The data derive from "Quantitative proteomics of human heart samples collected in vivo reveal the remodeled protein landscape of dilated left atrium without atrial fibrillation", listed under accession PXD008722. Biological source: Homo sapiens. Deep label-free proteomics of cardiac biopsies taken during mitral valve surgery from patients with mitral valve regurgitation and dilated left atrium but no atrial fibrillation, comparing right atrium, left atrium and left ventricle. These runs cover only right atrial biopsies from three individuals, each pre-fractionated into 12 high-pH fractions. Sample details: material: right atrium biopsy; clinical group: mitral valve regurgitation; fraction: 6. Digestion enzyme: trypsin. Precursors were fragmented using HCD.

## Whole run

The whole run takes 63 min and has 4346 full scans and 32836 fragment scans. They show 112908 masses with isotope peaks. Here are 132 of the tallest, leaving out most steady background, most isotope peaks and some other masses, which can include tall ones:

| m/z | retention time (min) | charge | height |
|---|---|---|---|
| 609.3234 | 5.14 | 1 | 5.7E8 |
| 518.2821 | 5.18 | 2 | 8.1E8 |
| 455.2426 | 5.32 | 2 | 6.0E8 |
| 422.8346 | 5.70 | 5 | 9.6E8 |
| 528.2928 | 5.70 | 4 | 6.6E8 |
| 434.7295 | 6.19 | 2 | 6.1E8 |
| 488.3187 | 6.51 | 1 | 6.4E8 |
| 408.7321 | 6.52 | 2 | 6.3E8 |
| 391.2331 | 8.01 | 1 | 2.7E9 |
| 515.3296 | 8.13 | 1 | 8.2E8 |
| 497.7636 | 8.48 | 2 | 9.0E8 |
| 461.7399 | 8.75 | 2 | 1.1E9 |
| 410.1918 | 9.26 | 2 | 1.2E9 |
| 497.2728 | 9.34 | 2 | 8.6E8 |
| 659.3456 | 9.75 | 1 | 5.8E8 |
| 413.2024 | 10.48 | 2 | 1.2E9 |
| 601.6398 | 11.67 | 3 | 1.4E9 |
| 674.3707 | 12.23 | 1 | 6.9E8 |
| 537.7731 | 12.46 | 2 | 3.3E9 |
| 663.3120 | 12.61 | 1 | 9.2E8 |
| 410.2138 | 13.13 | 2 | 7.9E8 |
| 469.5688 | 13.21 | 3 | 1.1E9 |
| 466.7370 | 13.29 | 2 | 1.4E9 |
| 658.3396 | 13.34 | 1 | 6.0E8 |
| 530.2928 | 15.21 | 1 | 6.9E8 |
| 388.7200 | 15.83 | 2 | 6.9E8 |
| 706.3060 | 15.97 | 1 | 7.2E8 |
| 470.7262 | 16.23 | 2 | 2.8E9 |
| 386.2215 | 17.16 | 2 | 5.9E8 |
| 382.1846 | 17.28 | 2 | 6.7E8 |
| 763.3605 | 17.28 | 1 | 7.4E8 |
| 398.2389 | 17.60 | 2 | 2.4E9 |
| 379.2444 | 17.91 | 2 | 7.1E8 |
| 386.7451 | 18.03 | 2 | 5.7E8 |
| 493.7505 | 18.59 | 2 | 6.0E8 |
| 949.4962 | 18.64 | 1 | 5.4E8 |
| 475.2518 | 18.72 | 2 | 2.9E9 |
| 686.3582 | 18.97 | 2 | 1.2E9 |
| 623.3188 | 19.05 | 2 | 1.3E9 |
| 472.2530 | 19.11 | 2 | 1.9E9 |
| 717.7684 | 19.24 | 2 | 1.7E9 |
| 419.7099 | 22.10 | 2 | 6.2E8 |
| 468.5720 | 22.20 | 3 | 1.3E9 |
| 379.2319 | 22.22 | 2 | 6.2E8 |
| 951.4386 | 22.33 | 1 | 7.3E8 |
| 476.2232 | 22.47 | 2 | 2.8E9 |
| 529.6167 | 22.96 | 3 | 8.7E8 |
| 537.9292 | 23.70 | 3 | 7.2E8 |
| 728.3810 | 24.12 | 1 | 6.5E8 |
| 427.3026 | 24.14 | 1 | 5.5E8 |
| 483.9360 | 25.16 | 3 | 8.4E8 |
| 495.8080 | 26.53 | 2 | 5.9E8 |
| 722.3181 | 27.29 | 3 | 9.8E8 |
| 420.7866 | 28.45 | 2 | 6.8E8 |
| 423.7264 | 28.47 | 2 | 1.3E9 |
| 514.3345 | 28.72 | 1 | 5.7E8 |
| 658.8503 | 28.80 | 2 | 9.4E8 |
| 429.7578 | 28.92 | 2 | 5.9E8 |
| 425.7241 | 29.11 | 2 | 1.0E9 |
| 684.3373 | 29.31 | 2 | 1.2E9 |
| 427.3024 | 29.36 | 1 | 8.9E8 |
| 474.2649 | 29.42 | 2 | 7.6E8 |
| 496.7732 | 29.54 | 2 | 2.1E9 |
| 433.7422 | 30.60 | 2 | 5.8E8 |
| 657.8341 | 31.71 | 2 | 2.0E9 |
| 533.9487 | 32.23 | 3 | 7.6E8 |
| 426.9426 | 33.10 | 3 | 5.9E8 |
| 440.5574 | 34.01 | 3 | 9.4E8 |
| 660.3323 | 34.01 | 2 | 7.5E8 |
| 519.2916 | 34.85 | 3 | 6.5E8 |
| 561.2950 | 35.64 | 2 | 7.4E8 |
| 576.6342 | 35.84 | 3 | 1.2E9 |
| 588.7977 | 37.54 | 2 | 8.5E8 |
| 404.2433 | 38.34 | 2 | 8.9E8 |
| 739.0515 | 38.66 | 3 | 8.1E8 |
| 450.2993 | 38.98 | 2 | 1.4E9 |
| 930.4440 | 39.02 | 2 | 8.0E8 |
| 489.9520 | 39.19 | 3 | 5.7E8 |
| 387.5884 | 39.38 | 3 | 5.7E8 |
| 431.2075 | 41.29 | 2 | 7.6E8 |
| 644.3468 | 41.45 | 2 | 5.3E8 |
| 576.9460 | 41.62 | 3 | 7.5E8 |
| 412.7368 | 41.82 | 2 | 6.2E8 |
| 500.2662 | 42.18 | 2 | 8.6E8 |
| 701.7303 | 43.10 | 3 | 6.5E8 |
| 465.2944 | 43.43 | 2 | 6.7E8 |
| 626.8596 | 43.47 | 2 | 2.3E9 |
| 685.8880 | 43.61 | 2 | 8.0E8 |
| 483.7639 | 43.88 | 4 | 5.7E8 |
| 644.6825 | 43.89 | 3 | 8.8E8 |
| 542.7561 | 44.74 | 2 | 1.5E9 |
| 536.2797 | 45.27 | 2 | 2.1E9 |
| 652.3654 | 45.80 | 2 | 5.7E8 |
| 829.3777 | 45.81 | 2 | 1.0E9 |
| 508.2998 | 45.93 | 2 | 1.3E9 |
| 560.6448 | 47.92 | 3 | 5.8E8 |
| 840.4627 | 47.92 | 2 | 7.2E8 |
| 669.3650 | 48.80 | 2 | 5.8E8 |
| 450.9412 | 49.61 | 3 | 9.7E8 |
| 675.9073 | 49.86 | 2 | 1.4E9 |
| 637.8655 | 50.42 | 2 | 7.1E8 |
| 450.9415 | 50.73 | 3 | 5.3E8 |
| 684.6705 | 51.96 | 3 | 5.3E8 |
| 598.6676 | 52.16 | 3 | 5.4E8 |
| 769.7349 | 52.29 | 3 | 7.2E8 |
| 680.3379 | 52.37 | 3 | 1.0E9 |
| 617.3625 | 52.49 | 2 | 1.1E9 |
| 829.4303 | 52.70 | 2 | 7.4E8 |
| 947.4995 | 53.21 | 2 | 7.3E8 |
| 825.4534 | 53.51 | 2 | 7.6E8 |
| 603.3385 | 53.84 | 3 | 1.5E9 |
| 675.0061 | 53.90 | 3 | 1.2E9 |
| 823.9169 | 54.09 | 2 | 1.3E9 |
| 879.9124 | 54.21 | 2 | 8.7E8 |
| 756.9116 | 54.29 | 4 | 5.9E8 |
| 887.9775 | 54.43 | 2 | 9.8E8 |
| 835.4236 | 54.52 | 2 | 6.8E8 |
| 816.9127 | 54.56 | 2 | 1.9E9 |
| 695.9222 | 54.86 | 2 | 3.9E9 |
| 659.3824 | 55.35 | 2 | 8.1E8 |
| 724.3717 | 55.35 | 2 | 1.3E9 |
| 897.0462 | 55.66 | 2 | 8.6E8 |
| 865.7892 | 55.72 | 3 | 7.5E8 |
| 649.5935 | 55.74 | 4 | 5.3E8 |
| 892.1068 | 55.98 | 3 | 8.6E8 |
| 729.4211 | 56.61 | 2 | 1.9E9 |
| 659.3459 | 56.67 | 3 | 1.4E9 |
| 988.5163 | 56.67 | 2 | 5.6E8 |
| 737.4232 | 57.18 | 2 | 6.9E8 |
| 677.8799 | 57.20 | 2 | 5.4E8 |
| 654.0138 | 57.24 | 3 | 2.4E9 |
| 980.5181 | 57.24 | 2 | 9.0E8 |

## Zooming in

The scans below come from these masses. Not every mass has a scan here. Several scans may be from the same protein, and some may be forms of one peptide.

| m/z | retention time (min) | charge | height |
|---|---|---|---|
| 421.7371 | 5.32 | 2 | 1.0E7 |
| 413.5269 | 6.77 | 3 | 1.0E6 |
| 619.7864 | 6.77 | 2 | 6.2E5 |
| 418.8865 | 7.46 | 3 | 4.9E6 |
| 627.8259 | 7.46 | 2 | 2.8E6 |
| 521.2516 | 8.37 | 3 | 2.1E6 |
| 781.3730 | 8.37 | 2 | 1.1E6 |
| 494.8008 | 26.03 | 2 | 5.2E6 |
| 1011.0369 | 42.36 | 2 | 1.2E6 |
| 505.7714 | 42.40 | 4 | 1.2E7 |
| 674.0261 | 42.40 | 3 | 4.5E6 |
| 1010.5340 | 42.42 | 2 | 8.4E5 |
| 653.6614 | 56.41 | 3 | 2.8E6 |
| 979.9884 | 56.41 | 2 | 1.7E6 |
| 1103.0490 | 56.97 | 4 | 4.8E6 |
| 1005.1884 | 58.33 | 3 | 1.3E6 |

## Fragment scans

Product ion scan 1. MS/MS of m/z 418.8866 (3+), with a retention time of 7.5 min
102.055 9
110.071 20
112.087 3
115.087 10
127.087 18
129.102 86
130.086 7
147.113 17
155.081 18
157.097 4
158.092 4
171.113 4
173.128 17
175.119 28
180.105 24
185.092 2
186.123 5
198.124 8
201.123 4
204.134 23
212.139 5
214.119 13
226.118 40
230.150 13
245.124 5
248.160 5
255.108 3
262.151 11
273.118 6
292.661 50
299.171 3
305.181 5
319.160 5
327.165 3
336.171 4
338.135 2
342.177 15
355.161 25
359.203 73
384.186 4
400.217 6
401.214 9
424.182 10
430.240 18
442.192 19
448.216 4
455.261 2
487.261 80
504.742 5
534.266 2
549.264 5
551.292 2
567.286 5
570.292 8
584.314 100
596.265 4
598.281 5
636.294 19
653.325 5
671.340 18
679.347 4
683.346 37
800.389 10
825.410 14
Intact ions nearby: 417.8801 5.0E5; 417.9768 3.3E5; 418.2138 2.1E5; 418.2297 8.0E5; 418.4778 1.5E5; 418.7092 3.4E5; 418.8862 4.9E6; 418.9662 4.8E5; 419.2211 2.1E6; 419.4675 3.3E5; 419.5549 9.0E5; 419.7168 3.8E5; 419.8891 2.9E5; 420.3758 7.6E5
Top hit: TKPQESPGAPSR
Probability correct: 95%
Source protein: Protein FAM162A (FAM162A, Q96A26)
Interpreted peaks: y5+ at 487.261, y3+ at 359.203, PQ internal at 226.118, y1+ at 175.119, PQE internal at 355.161, y3++ at 180.105, PQES internal at 442.192, PG internal at 155.081, PG-CO internal at 127.087, b6+ at 671.340, y4+ at 430.240, y3-NH3+ at 342.177, b8+ at 825.410, b2+ at 230.150, y2+ at 262.151, y8+ at 800.389, imm(E) at 102.055, PQ-CO internal at 198.124, y10-NH3++ at 504.742, b6-H2O+ at 653.325, b2-H2O+ at 212.139, y2-NH3+ at 245.124, b6++ at 336.171, PQESPG internal at 596.265, y1-NH3+ at 158.092, SP-CO internal at 157.097, b6-H2O++ at 327.165, imm(R-NH3) at 112.087, SP internal at 185.092, b4+ at 455.261

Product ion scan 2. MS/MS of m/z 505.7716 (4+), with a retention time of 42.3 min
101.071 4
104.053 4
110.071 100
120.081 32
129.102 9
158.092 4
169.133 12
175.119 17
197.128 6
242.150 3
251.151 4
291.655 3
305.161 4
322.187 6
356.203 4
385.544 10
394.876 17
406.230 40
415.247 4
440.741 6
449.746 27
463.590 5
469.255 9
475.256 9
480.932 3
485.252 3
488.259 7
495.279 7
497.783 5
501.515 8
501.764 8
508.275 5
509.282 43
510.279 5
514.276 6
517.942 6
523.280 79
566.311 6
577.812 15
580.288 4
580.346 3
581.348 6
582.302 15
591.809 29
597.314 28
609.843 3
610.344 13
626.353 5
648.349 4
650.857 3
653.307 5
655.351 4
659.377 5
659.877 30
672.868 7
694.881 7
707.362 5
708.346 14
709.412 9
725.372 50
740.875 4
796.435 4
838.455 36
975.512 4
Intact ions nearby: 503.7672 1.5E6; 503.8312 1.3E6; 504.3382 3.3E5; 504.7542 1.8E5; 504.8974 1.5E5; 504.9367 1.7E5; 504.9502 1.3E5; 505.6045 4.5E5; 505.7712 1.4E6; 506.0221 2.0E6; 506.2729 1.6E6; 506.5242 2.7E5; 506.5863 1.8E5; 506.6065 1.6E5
Top hit: RRAQLADSFHLQQFFR
Probability correct: 99%
Source protein: Spectrin alpha chain, non-erythrocytic 1 (SPTAN1, Q13813)
Interpreted peaks: imm(H) at 110.071, b9++ at 523.280, y5+ at 725.372, b7++ at 406.230, y6+ at 838.455, imm(F) at 120.081, b10++ at 591.809, y4+ at 597.314, b8++ at 449.746, b10+++ at 394.876, y1+ at 175.119, y5-NH3+ at 708.346, y3+ at 469.255, b12+++ at 475.256, precursor-NH3++++ M+1 at 501.764, precursor-NH3++++ at 501.515, y7++ at 488.259, b4-NH3+ at 495.279, b9-H2O++ at 514.276, b8-H2O++ at 440.741, y2+ at 322.187, b13+++ at 517.942, HL internal at 251.151, y1-NH3+ at 158.092, y2-NH3+ at 305.161, y7+ at 975.512, b11++ at 648.349, RAQ internal at 356.203, imm(Q) at 101.071, y4-NH3+ at 580.288, SFHL internal at 485.252, QL internal at 242.150

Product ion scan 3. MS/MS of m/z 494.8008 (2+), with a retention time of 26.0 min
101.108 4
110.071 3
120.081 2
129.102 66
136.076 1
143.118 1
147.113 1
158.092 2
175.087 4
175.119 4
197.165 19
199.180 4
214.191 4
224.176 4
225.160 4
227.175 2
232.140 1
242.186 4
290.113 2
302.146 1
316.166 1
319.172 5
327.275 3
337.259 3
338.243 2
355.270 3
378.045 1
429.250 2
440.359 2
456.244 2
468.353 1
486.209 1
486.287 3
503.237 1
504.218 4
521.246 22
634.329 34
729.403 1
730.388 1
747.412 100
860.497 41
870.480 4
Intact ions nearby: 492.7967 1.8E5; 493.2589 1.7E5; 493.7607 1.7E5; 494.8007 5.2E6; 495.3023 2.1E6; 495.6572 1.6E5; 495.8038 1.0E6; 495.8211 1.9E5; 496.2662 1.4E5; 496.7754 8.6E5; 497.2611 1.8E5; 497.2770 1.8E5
Top hit: KILIW(+15.99)SGR
Probability correct: 90%
Source protein: Protein FAM162A (FAM162A, Q96A26)
Interpreted peaks: y6+ at 747.412, y7+ at 860.497, y5+ at 634.329, y4+ at 521.246, y3+ at 319.172, b2+ at 242.186, y1+ at 175.119, a1+ at 101.108, b2-H2O+ at 224.176, b2-NH3+ at 225.160, IL-CO internal at 199.180, a2+ at 214.191, y4-NH3+ at 504.218, precursor-NH3++ at 486.287, a3+ at 327.275, b3+ at 355.270, b3-H2O+ at 337.259, IL internal at 227.175, LIW(+15.99) internal at 429.250, b3-NH3+ at 338.243, a4+ at 440.359, y1-NH3+ at 158.092, W(+15.99)S internal at 290.113, y6-NH3+ at 730.388, y3-NH3+ at 302.146, y2+ at 232.140, IW(+15.99) internal at 316.166, y4-H2O+ at 503.237, b4+ at 468.353, y6-H2O+ at 729.403

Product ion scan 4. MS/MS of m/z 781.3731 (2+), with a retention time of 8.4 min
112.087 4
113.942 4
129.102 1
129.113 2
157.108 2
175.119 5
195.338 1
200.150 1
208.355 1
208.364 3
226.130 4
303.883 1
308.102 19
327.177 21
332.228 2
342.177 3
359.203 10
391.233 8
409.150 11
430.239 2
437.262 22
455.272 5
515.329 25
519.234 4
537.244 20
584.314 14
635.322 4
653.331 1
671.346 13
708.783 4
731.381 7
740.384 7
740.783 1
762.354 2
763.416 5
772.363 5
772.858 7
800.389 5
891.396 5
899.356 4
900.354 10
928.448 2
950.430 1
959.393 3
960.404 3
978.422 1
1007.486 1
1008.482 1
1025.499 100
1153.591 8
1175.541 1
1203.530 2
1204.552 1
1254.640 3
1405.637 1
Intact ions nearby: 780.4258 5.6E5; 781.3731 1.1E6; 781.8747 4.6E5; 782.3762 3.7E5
Relative to scan 1, this peptide measures about 307.09 Da heavier. Recurring here: that scan's y1+, y3+, y4+ and y8+. Shifted by that mass: scan 1's b2+ to 537.244 (b4+ here), b4+ to 762.354 (b6+ here), b6+ to 978.422 (b8+ here).
Top hit: FC(+57.02)TKPQESPGAPSR
Probability correct: 99%
Source protein: Protein FAM162A (FAM162A, Q96A26)
Interpreted peaks: y10+ at 1025.499, y7-H2O++ at 327.177, b4+ at 537.244, b2+ at 308.102, y6+ at 584.314, y7+ at 671.346, b3+ at 409.150, y3+ at 359.203, y11+ at 1153.591, precursor-NH3++ at 772.858, y8+ at 800.389, precursor-H2O++ at 772.363, y1+ at 175.119, b7+ at 891.396, imm(R-NH3) at 112.087, b4-H2O+ at 519.234, y12+ at 1254.640, y3-NH3+ at 342.177, b11+ at 1203.530, y9+ at 928.448, b6+ at 762.354, imm(R) at 129.113, y4+ at 430.239, y1-H2O+ at 157.108, y10-NH3+ at 1008.482, y7-H2O+ at 653.331, y10-H2O+ at 1007.486, a8+ at 950.430, a11+ at 1175.541, b8+ at 978.422

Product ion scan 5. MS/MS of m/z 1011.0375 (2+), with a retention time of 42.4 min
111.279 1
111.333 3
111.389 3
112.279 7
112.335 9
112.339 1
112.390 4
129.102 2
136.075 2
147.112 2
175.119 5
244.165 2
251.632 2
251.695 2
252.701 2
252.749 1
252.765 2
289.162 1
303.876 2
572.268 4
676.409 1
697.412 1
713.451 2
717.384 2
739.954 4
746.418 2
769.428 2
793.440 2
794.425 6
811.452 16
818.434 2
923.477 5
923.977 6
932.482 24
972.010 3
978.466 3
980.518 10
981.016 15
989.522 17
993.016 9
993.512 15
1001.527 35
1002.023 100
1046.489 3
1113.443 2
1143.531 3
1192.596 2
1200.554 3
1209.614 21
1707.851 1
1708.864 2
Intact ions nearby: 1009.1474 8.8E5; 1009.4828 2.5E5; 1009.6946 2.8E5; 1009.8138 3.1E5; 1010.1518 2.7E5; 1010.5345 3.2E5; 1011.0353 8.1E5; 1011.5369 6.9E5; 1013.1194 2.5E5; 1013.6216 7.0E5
Top hit: RRAQLADSFHLQQFFR selected as M+1
Probability correct: 70%
Source protein: Spectrin alpha chain, non-erythrocytic 1 (SPTAN1, Q13813), if the peptide is right
Interpreted peaks: precursor-NH3++ at 1002.023, precursor-H2O++ at 1001.527, y15++ at 932.482, y9+ at 1209.614, b7+ at 811.452, b7-NH3+ at 794.425, y15-NH3++ at 923.977, y1+ at 175.119, b15++ at 923.477, y9-NH3+ at 1192.596, y14+ M+1 at 1708.864, b7-H2O+ at 793.440, y14+ at 1707.851

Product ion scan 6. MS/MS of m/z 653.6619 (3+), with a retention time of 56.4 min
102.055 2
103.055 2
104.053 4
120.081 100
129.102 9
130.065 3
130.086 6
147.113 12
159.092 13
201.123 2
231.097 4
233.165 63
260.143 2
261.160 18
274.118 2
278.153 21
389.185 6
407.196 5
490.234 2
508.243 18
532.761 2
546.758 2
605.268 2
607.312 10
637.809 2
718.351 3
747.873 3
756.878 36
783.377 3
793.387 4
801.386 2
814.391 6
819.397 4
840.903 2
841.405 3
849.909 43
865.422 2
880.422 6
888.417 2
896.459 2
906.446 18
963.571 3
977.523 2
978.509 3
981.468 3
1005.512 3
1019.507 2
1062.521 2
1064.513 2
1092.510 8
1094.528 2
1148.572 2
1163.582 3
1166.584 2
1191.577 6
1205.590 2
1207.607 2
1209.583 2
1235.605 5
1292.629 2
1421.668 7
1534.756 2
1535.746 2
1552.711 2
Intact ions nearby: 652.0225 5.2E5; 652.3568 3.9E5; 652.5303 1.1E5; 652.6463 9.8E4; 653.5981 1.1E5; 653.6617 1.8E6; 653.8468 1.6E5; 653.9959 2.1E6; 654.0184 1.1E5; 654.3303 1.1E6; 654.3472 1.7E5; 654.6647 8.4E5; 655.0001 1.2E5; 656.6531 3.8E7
Top hit: FLADFRDLTSWVTEMK
Probability correct: 99%
Source protein: Spectrin alpha chain, non-erythrocytic 1 (SPTAN1, Q13813)
Interpreted peaks: imm(F) at 120.081, a2+ at 233.165, y14++ at 849.909, y12++ at 756.878, y2+ at 278.153, y4+ at 508.243, b2+ at 261.160, y15++ at 906.446, imm(W) at 159.092, y1+ at 147.113, y5+ at 607.312, y1-H2O+ at 129.102, y1-NH3+ at 130.086, y13++ at 814.391, y10-H2O+ at 1191.577, y7+ at 880.422, y3-H2O+ at 389.185, y3+ at 407.196, y6+ at 793.387, TE internal at 231.097, imm(M) at 104.053, y8+ at 981.468, y12-H2O++ at 747.873, y14-H2O++ M+1 at 841.405, b8+ at 978.509, y14-H2O++ at 840.903, SW internal at 274.118, b10+ at 1166.584, VT internal at 201.123, imm(E) at 102.055, y10+ at 1209.583, y2-H2O+ at 260.143, y4-H2O+ at 490.234, b7+ at 865.422, b13-NH3+ at 1535.746, b9-NH3+ at 1062.521, b13-H2O+ at 1534.756, b10-H2O+ at 1148.572

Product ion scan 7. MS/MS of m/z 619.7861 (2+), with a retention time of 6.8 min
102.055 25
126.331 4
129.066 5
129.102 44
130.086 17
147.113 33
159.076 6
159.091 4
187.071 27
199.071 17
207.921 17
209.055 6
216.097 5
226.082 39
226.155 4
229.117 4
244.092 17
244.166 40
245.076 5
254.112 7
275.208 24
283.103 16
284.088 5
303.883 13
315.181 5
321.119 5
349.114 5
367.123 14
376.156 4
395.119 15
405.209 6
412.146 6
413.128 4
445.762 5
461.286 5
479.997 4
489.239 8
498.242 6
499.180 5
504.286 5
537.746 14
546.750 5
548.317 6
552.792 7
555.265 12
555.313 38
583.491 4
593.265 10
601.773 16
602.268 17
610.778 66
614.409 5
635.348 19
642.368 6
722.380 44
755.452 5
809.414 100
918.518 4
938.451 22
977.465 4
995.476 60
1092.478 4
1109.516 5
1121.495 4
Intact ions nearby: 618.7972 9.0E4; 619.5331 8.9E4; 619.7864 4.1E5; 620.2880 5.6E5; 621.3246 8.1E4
Top hit: ENGESSSSWKK
Probability correct: 99%
Source protein: Calcium/calmodulin-dependent protein kinase type 1D (CAMK1D, Q8IU85)
Interpreted peaks: y7+ at 809.414, precursor-H2O++ at 610.778, y9+ at 995.476, y6+ at 722.380, y1-H2O+ at 129.102, b2-H2O+ at 226.082, y1+ at 147.113, GE internal at 187.071, a1+ at 102.055, y2+ at 275.208, y8+ at 938.451, y5+ at 635.348, y1-NH3+ at 130.086, b2+ at 244.092, b3-H2O+ at 283.103, y10++ at 555.265, y9-H2O++ at 489.239, y7++ at 405.209, y9++ at 498.242, y4+ at 548.317, b4-H2O+ at 412.146, GE-CO internal at 159.076, a2+ at 216.097, y3+ at 461.286, WK internal at 315.181, y10-NH3++ at 546.750, b5-H2O+ at 499.180, y10+ at 1109.516, b3-NH3+ at 284.088, y9-H2O+ at 977.465, imm(W) at 159.091, b4-NH3+ at 413.128

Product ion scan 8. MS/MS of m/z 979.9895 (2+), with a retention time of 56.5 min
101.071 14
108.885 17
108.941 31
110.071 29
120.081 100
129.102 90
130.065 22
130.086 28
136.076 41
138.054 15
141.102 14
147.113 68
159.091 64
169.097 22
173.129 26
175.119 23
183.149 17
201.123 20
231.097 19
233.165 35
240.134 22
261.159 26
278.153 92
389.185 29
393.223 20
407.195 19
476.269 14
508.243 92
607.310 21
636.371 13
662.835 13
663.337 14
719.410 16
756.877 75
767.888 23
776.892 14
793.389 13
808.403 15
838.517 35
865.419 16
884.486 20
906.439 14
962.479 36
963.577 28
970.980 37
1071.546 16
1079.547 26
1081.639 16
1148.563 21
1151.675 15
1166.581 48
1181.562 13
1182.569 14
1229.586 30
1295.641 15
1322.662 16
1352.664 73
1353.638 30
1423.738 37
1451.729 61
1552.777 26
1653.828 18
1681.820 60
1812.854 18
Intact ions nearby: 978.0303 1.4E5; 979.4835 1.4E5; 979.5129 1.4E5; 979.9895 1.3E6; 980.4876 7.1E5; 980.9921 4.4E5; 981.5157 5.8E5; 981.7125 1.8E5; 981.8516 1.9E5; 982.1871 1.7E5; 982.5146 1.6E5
The same neutral mass as scan 6, at another charge and at about the same time. The peaks in common include scan 6's b10+, y1+, y2+, y3+, y4+, y5+, y6+ and y12++.
Top hit: FLADFRDLTSWVTEMK
Probability correct: 99%
Source protein: Spectrin alpha chain, non-erythrocytic 1 (SPTAN1, Q13813)
Interpreted peaks: imm(F) at 120.081, y2+ at 278.153, y4+ at 508.243, y1-H2O+ at 129.102, y12++ at 756.877, b11+ at 1352.664, y1+ at 147.113, imm(W) at 159.091, b12+ at 1451.729, b14+ at 1681.820, b10+ at 1166.581, a12+ at 1423.738, precursor-H2O++ at 970.980, a2+ at 233.165, y3-H2O+ at 389.185, y1-NH3+ at 130.086, b9+ at 1079.547, b2+ at 261.159, b13+ at 1552.777, VT-CO internal at 173.129, b13-H2O++ at 767.888, b10-H2O+ at 1148.563, y5+ at 607.310, VT internal at 201.123, TE internal at 231.097, y3+ at 407.195, a14+ at 1653.828, b15+ at 1812.854, b7+ at 865.419, b13++ at 776.892, y6+ at 793.389

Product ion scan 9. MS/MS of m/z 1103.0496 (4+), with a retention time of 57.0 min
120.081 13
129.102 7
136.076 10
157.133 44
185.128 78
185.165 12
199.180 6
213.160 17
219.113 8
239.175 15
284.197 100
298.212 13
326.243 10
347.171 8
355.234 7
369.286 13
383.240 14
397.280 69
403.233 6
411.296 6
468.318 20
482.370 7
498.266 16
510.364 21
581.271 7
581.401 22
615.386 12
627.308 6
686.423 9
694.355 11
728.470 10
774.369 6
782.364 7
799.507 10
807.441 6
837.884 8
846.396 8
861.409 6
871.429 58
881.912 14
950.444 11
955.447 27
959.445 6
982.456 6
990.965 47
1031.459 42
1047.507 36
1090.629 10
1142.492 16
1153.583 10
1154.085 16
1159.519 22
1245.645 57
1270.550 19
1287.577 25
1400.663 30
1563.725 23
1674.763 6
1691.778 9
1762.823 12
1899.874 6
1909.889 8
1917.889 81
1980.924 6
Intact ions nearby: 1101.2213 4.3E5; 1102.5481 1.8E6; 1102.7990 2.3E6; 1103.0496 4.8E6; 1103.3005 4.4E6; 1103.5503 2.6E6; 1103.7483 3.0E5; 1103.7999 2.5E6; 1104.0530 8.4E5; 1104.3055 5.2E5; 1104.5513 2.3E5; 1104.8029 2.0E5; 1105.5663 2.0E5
Top hit: not identified

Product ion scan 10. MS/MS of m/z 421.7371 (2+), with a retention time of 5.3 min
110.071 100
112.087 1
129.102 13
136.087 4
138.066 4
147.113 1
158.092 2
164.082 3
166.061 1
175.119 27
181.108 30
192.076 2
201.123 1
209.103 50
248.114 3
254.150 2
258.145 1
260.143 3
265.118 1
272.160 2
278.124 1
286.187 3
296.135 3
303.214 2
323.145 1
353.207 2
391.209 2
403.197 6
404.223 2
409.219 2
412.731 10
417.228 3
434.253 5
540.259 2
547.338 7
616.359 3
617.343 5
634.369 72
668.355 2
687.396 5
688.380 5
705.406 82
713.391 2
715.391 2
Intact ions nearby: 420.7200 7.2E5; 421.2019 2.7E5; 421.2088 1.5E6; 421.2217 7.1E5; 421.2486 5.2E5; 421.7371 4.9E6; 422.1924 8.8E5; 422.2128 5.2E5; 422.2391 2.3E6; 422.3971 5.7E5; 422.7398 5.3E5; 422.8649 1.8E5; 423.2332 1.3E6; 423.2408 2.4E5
Top hit: HASLMKR
Probability correct: 99%
Source protein: Spectrin alpha chain, non-erythrocytic 1 (SPTAN1, Q13813)
Interpreted peaks: imm(H) at 110.071, y6+ at 705.406, y5+ at 634.369, b2+ at 209.103, a2+ at 181.108, y1+ at 175.119, precursor-H2O++ at 412.731, y4+ at 547.338, y6-NH3+ at 688.380, y5-NH3+ at 617.343, y3+ at 434.253, y6-H2O+ at 687.396, y5-H2O+ at 616.359, y2-NH3+ at 286.187, b3+ at 296.135, y3-NH3+ at 417.228, MK internal at 260.143, b4+ at 409.219, b5+ at 540.259, ASL-H2O internal at 254.150, y2+ at 303.214, ASL internal at 272.160, b4-H2O+ at 391.209, b6+ at 668.355, y1-NH3+ at 158.092, y6++ at 353.207, b3-H2O+ at 278.124, imm(R-NH3) at 112.087, SL internal at 201.123

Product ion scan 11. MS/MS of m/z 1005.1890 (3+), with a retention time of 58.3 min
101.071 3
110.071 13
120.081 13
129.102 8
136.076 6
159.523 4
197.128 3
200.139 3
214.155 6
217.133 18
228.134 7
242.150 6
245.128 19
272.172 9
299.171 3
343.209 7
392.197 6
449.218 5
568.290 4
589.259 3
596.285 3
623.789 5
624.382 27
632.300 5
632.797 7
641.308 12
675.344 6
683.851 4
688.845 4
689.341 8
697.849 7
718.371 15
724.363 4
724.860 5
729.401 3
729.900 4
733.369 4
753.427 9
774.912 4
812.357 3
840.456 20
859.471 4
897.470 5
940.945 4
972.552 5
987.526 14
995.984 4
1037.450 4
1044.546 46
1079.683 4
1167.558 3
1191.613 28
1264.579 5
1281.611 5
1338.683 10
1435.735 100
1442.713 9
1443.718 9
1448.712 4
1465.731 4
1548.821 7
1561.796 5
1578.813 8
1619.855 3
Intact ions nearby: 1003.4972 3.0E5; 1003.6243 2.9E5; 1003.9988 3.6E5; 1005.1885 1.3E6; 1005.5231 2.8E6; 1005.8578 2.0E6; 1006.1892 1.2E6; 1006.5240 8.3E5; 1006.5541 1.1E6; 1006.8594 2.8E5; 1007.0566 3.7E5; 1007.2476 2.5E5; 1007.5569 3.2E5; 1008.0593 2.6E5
Top hit: QLDSYKN(+0.98)GFLNLALPFFGFSEPLAAPR
Probability correct: 95%
Source protein: Ubiquitin-like modifier-activating enzyme 1 (UBA1, P22314)
Interpreted peaks: y13+ at 1435.735, y10+ at 1044.546, y11+ at 1191.613, y6+ at 624.382, y8+ at 840.456, PF internal at 245.128, PF-CO internal at 217.133, y13++ at 718.371, y9+ at 987.526, imm(F) at 120.081, b11++ at 641.308, y12+ at 1338.683, y2+ at 272.172, y7+ at 753.427, b14+ at 1578.813, b12-NH3++ at 689.341, b12++ at 697.849, y3+ at 343.209, y14+ at 1548.821, b11-NH3++ at 632.797, LN internal at 228.134, a2+ at 214.155, PFF internal at 392.197, imm(Y) at 136.076, b2+ at 242.150, b11-H2O++ at 632.300, b11+ at 1281.611, b14-NH3+ at 1561.796, b13-NH3++ at 724.860, PFFG internal at 449.218, b11-NH3+ at 1264.579, b13-H2O++ at 724.363, y14++ at 774.912, b13+ at 1465.731, b13++ at 733.369, b12-H2O++ at 688.845, b9-NH3+ at 1037.450, b13-NH3+ at 1448.712, NLA internal at 299.171, b10+ at 1167.558, LN-CO internal at 200.139, a1+ at 101.071, y15+ at 1619.855, PFFGF internal at 596.285, b5-H2O+ at 589.259

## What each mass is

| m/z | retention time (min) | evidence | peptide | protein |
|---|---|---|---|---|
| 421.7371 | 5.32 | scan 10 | HASLMKR | SPTAN1 |
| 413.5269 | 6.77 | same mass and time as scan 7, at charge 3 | ENGESSSSWKK | CAMK1D |
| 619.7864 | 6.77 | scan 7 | ENGESSSSWKK | CAMK1D |
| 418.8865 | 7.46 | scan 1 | TKPQESPGAPSR | FAM162A |
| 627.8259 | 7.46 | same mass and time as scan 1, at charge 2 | TKPQESPGAPSR | FAM162A |
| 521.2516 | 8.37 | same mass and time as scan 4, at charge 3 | FC(+57.02)TKPQESPGAPSR | FAM162A |
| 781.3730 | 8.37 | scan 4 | FC(+57.02)TKPQESPGAPSR | FAM162A |
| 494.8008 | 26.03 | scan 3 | KILIW(+15.99)SGR | FAM162A |
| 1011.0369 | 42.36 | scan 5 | RRAQLADSFHLQQFFR selected as M+1 (uncertain) | SPTAN1, if the peptide is right |
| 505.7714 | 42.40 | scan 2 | RRAQLADSFHLQQFFR | SPTAN1 |
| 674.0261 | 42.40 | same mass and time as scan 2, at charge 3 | RRAQLADSFHLQQFFR | SPTAN1 |
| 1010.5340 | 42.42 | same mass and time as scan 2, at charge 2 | RRAQLADSFHLQQFFR | SPTAN1 |
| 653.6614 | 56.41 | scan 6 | FLADFRDLTSWVTEMK | SPTAN1 |
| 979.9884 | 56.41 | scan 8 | FLADFRDLTSWVTEMK | SPTAN1 |
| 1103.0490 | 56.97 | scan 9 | unlabelled | - |
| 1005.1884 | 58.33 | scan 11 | QLDSYKN(+0.98)GFLNLALPFFGFSEPLAAPR | UBA1 |

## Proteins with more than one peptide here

- Scans 1, 3 and 4: 3 peptides of Protein FAM162A (FAM162A, Q96A26). These scans cover residues 40-53 and 69-76 of its 154 residues.
- Scans 2, 6, 8 and 10: 3 peptides of Spectrin alpha chain, non-erythrocytic 1 (SPTAN1, Q13813). These scans cover residues 366-381, 565-580 and 2058-2064 of its 2472 residues. Scan 5 may belong here too.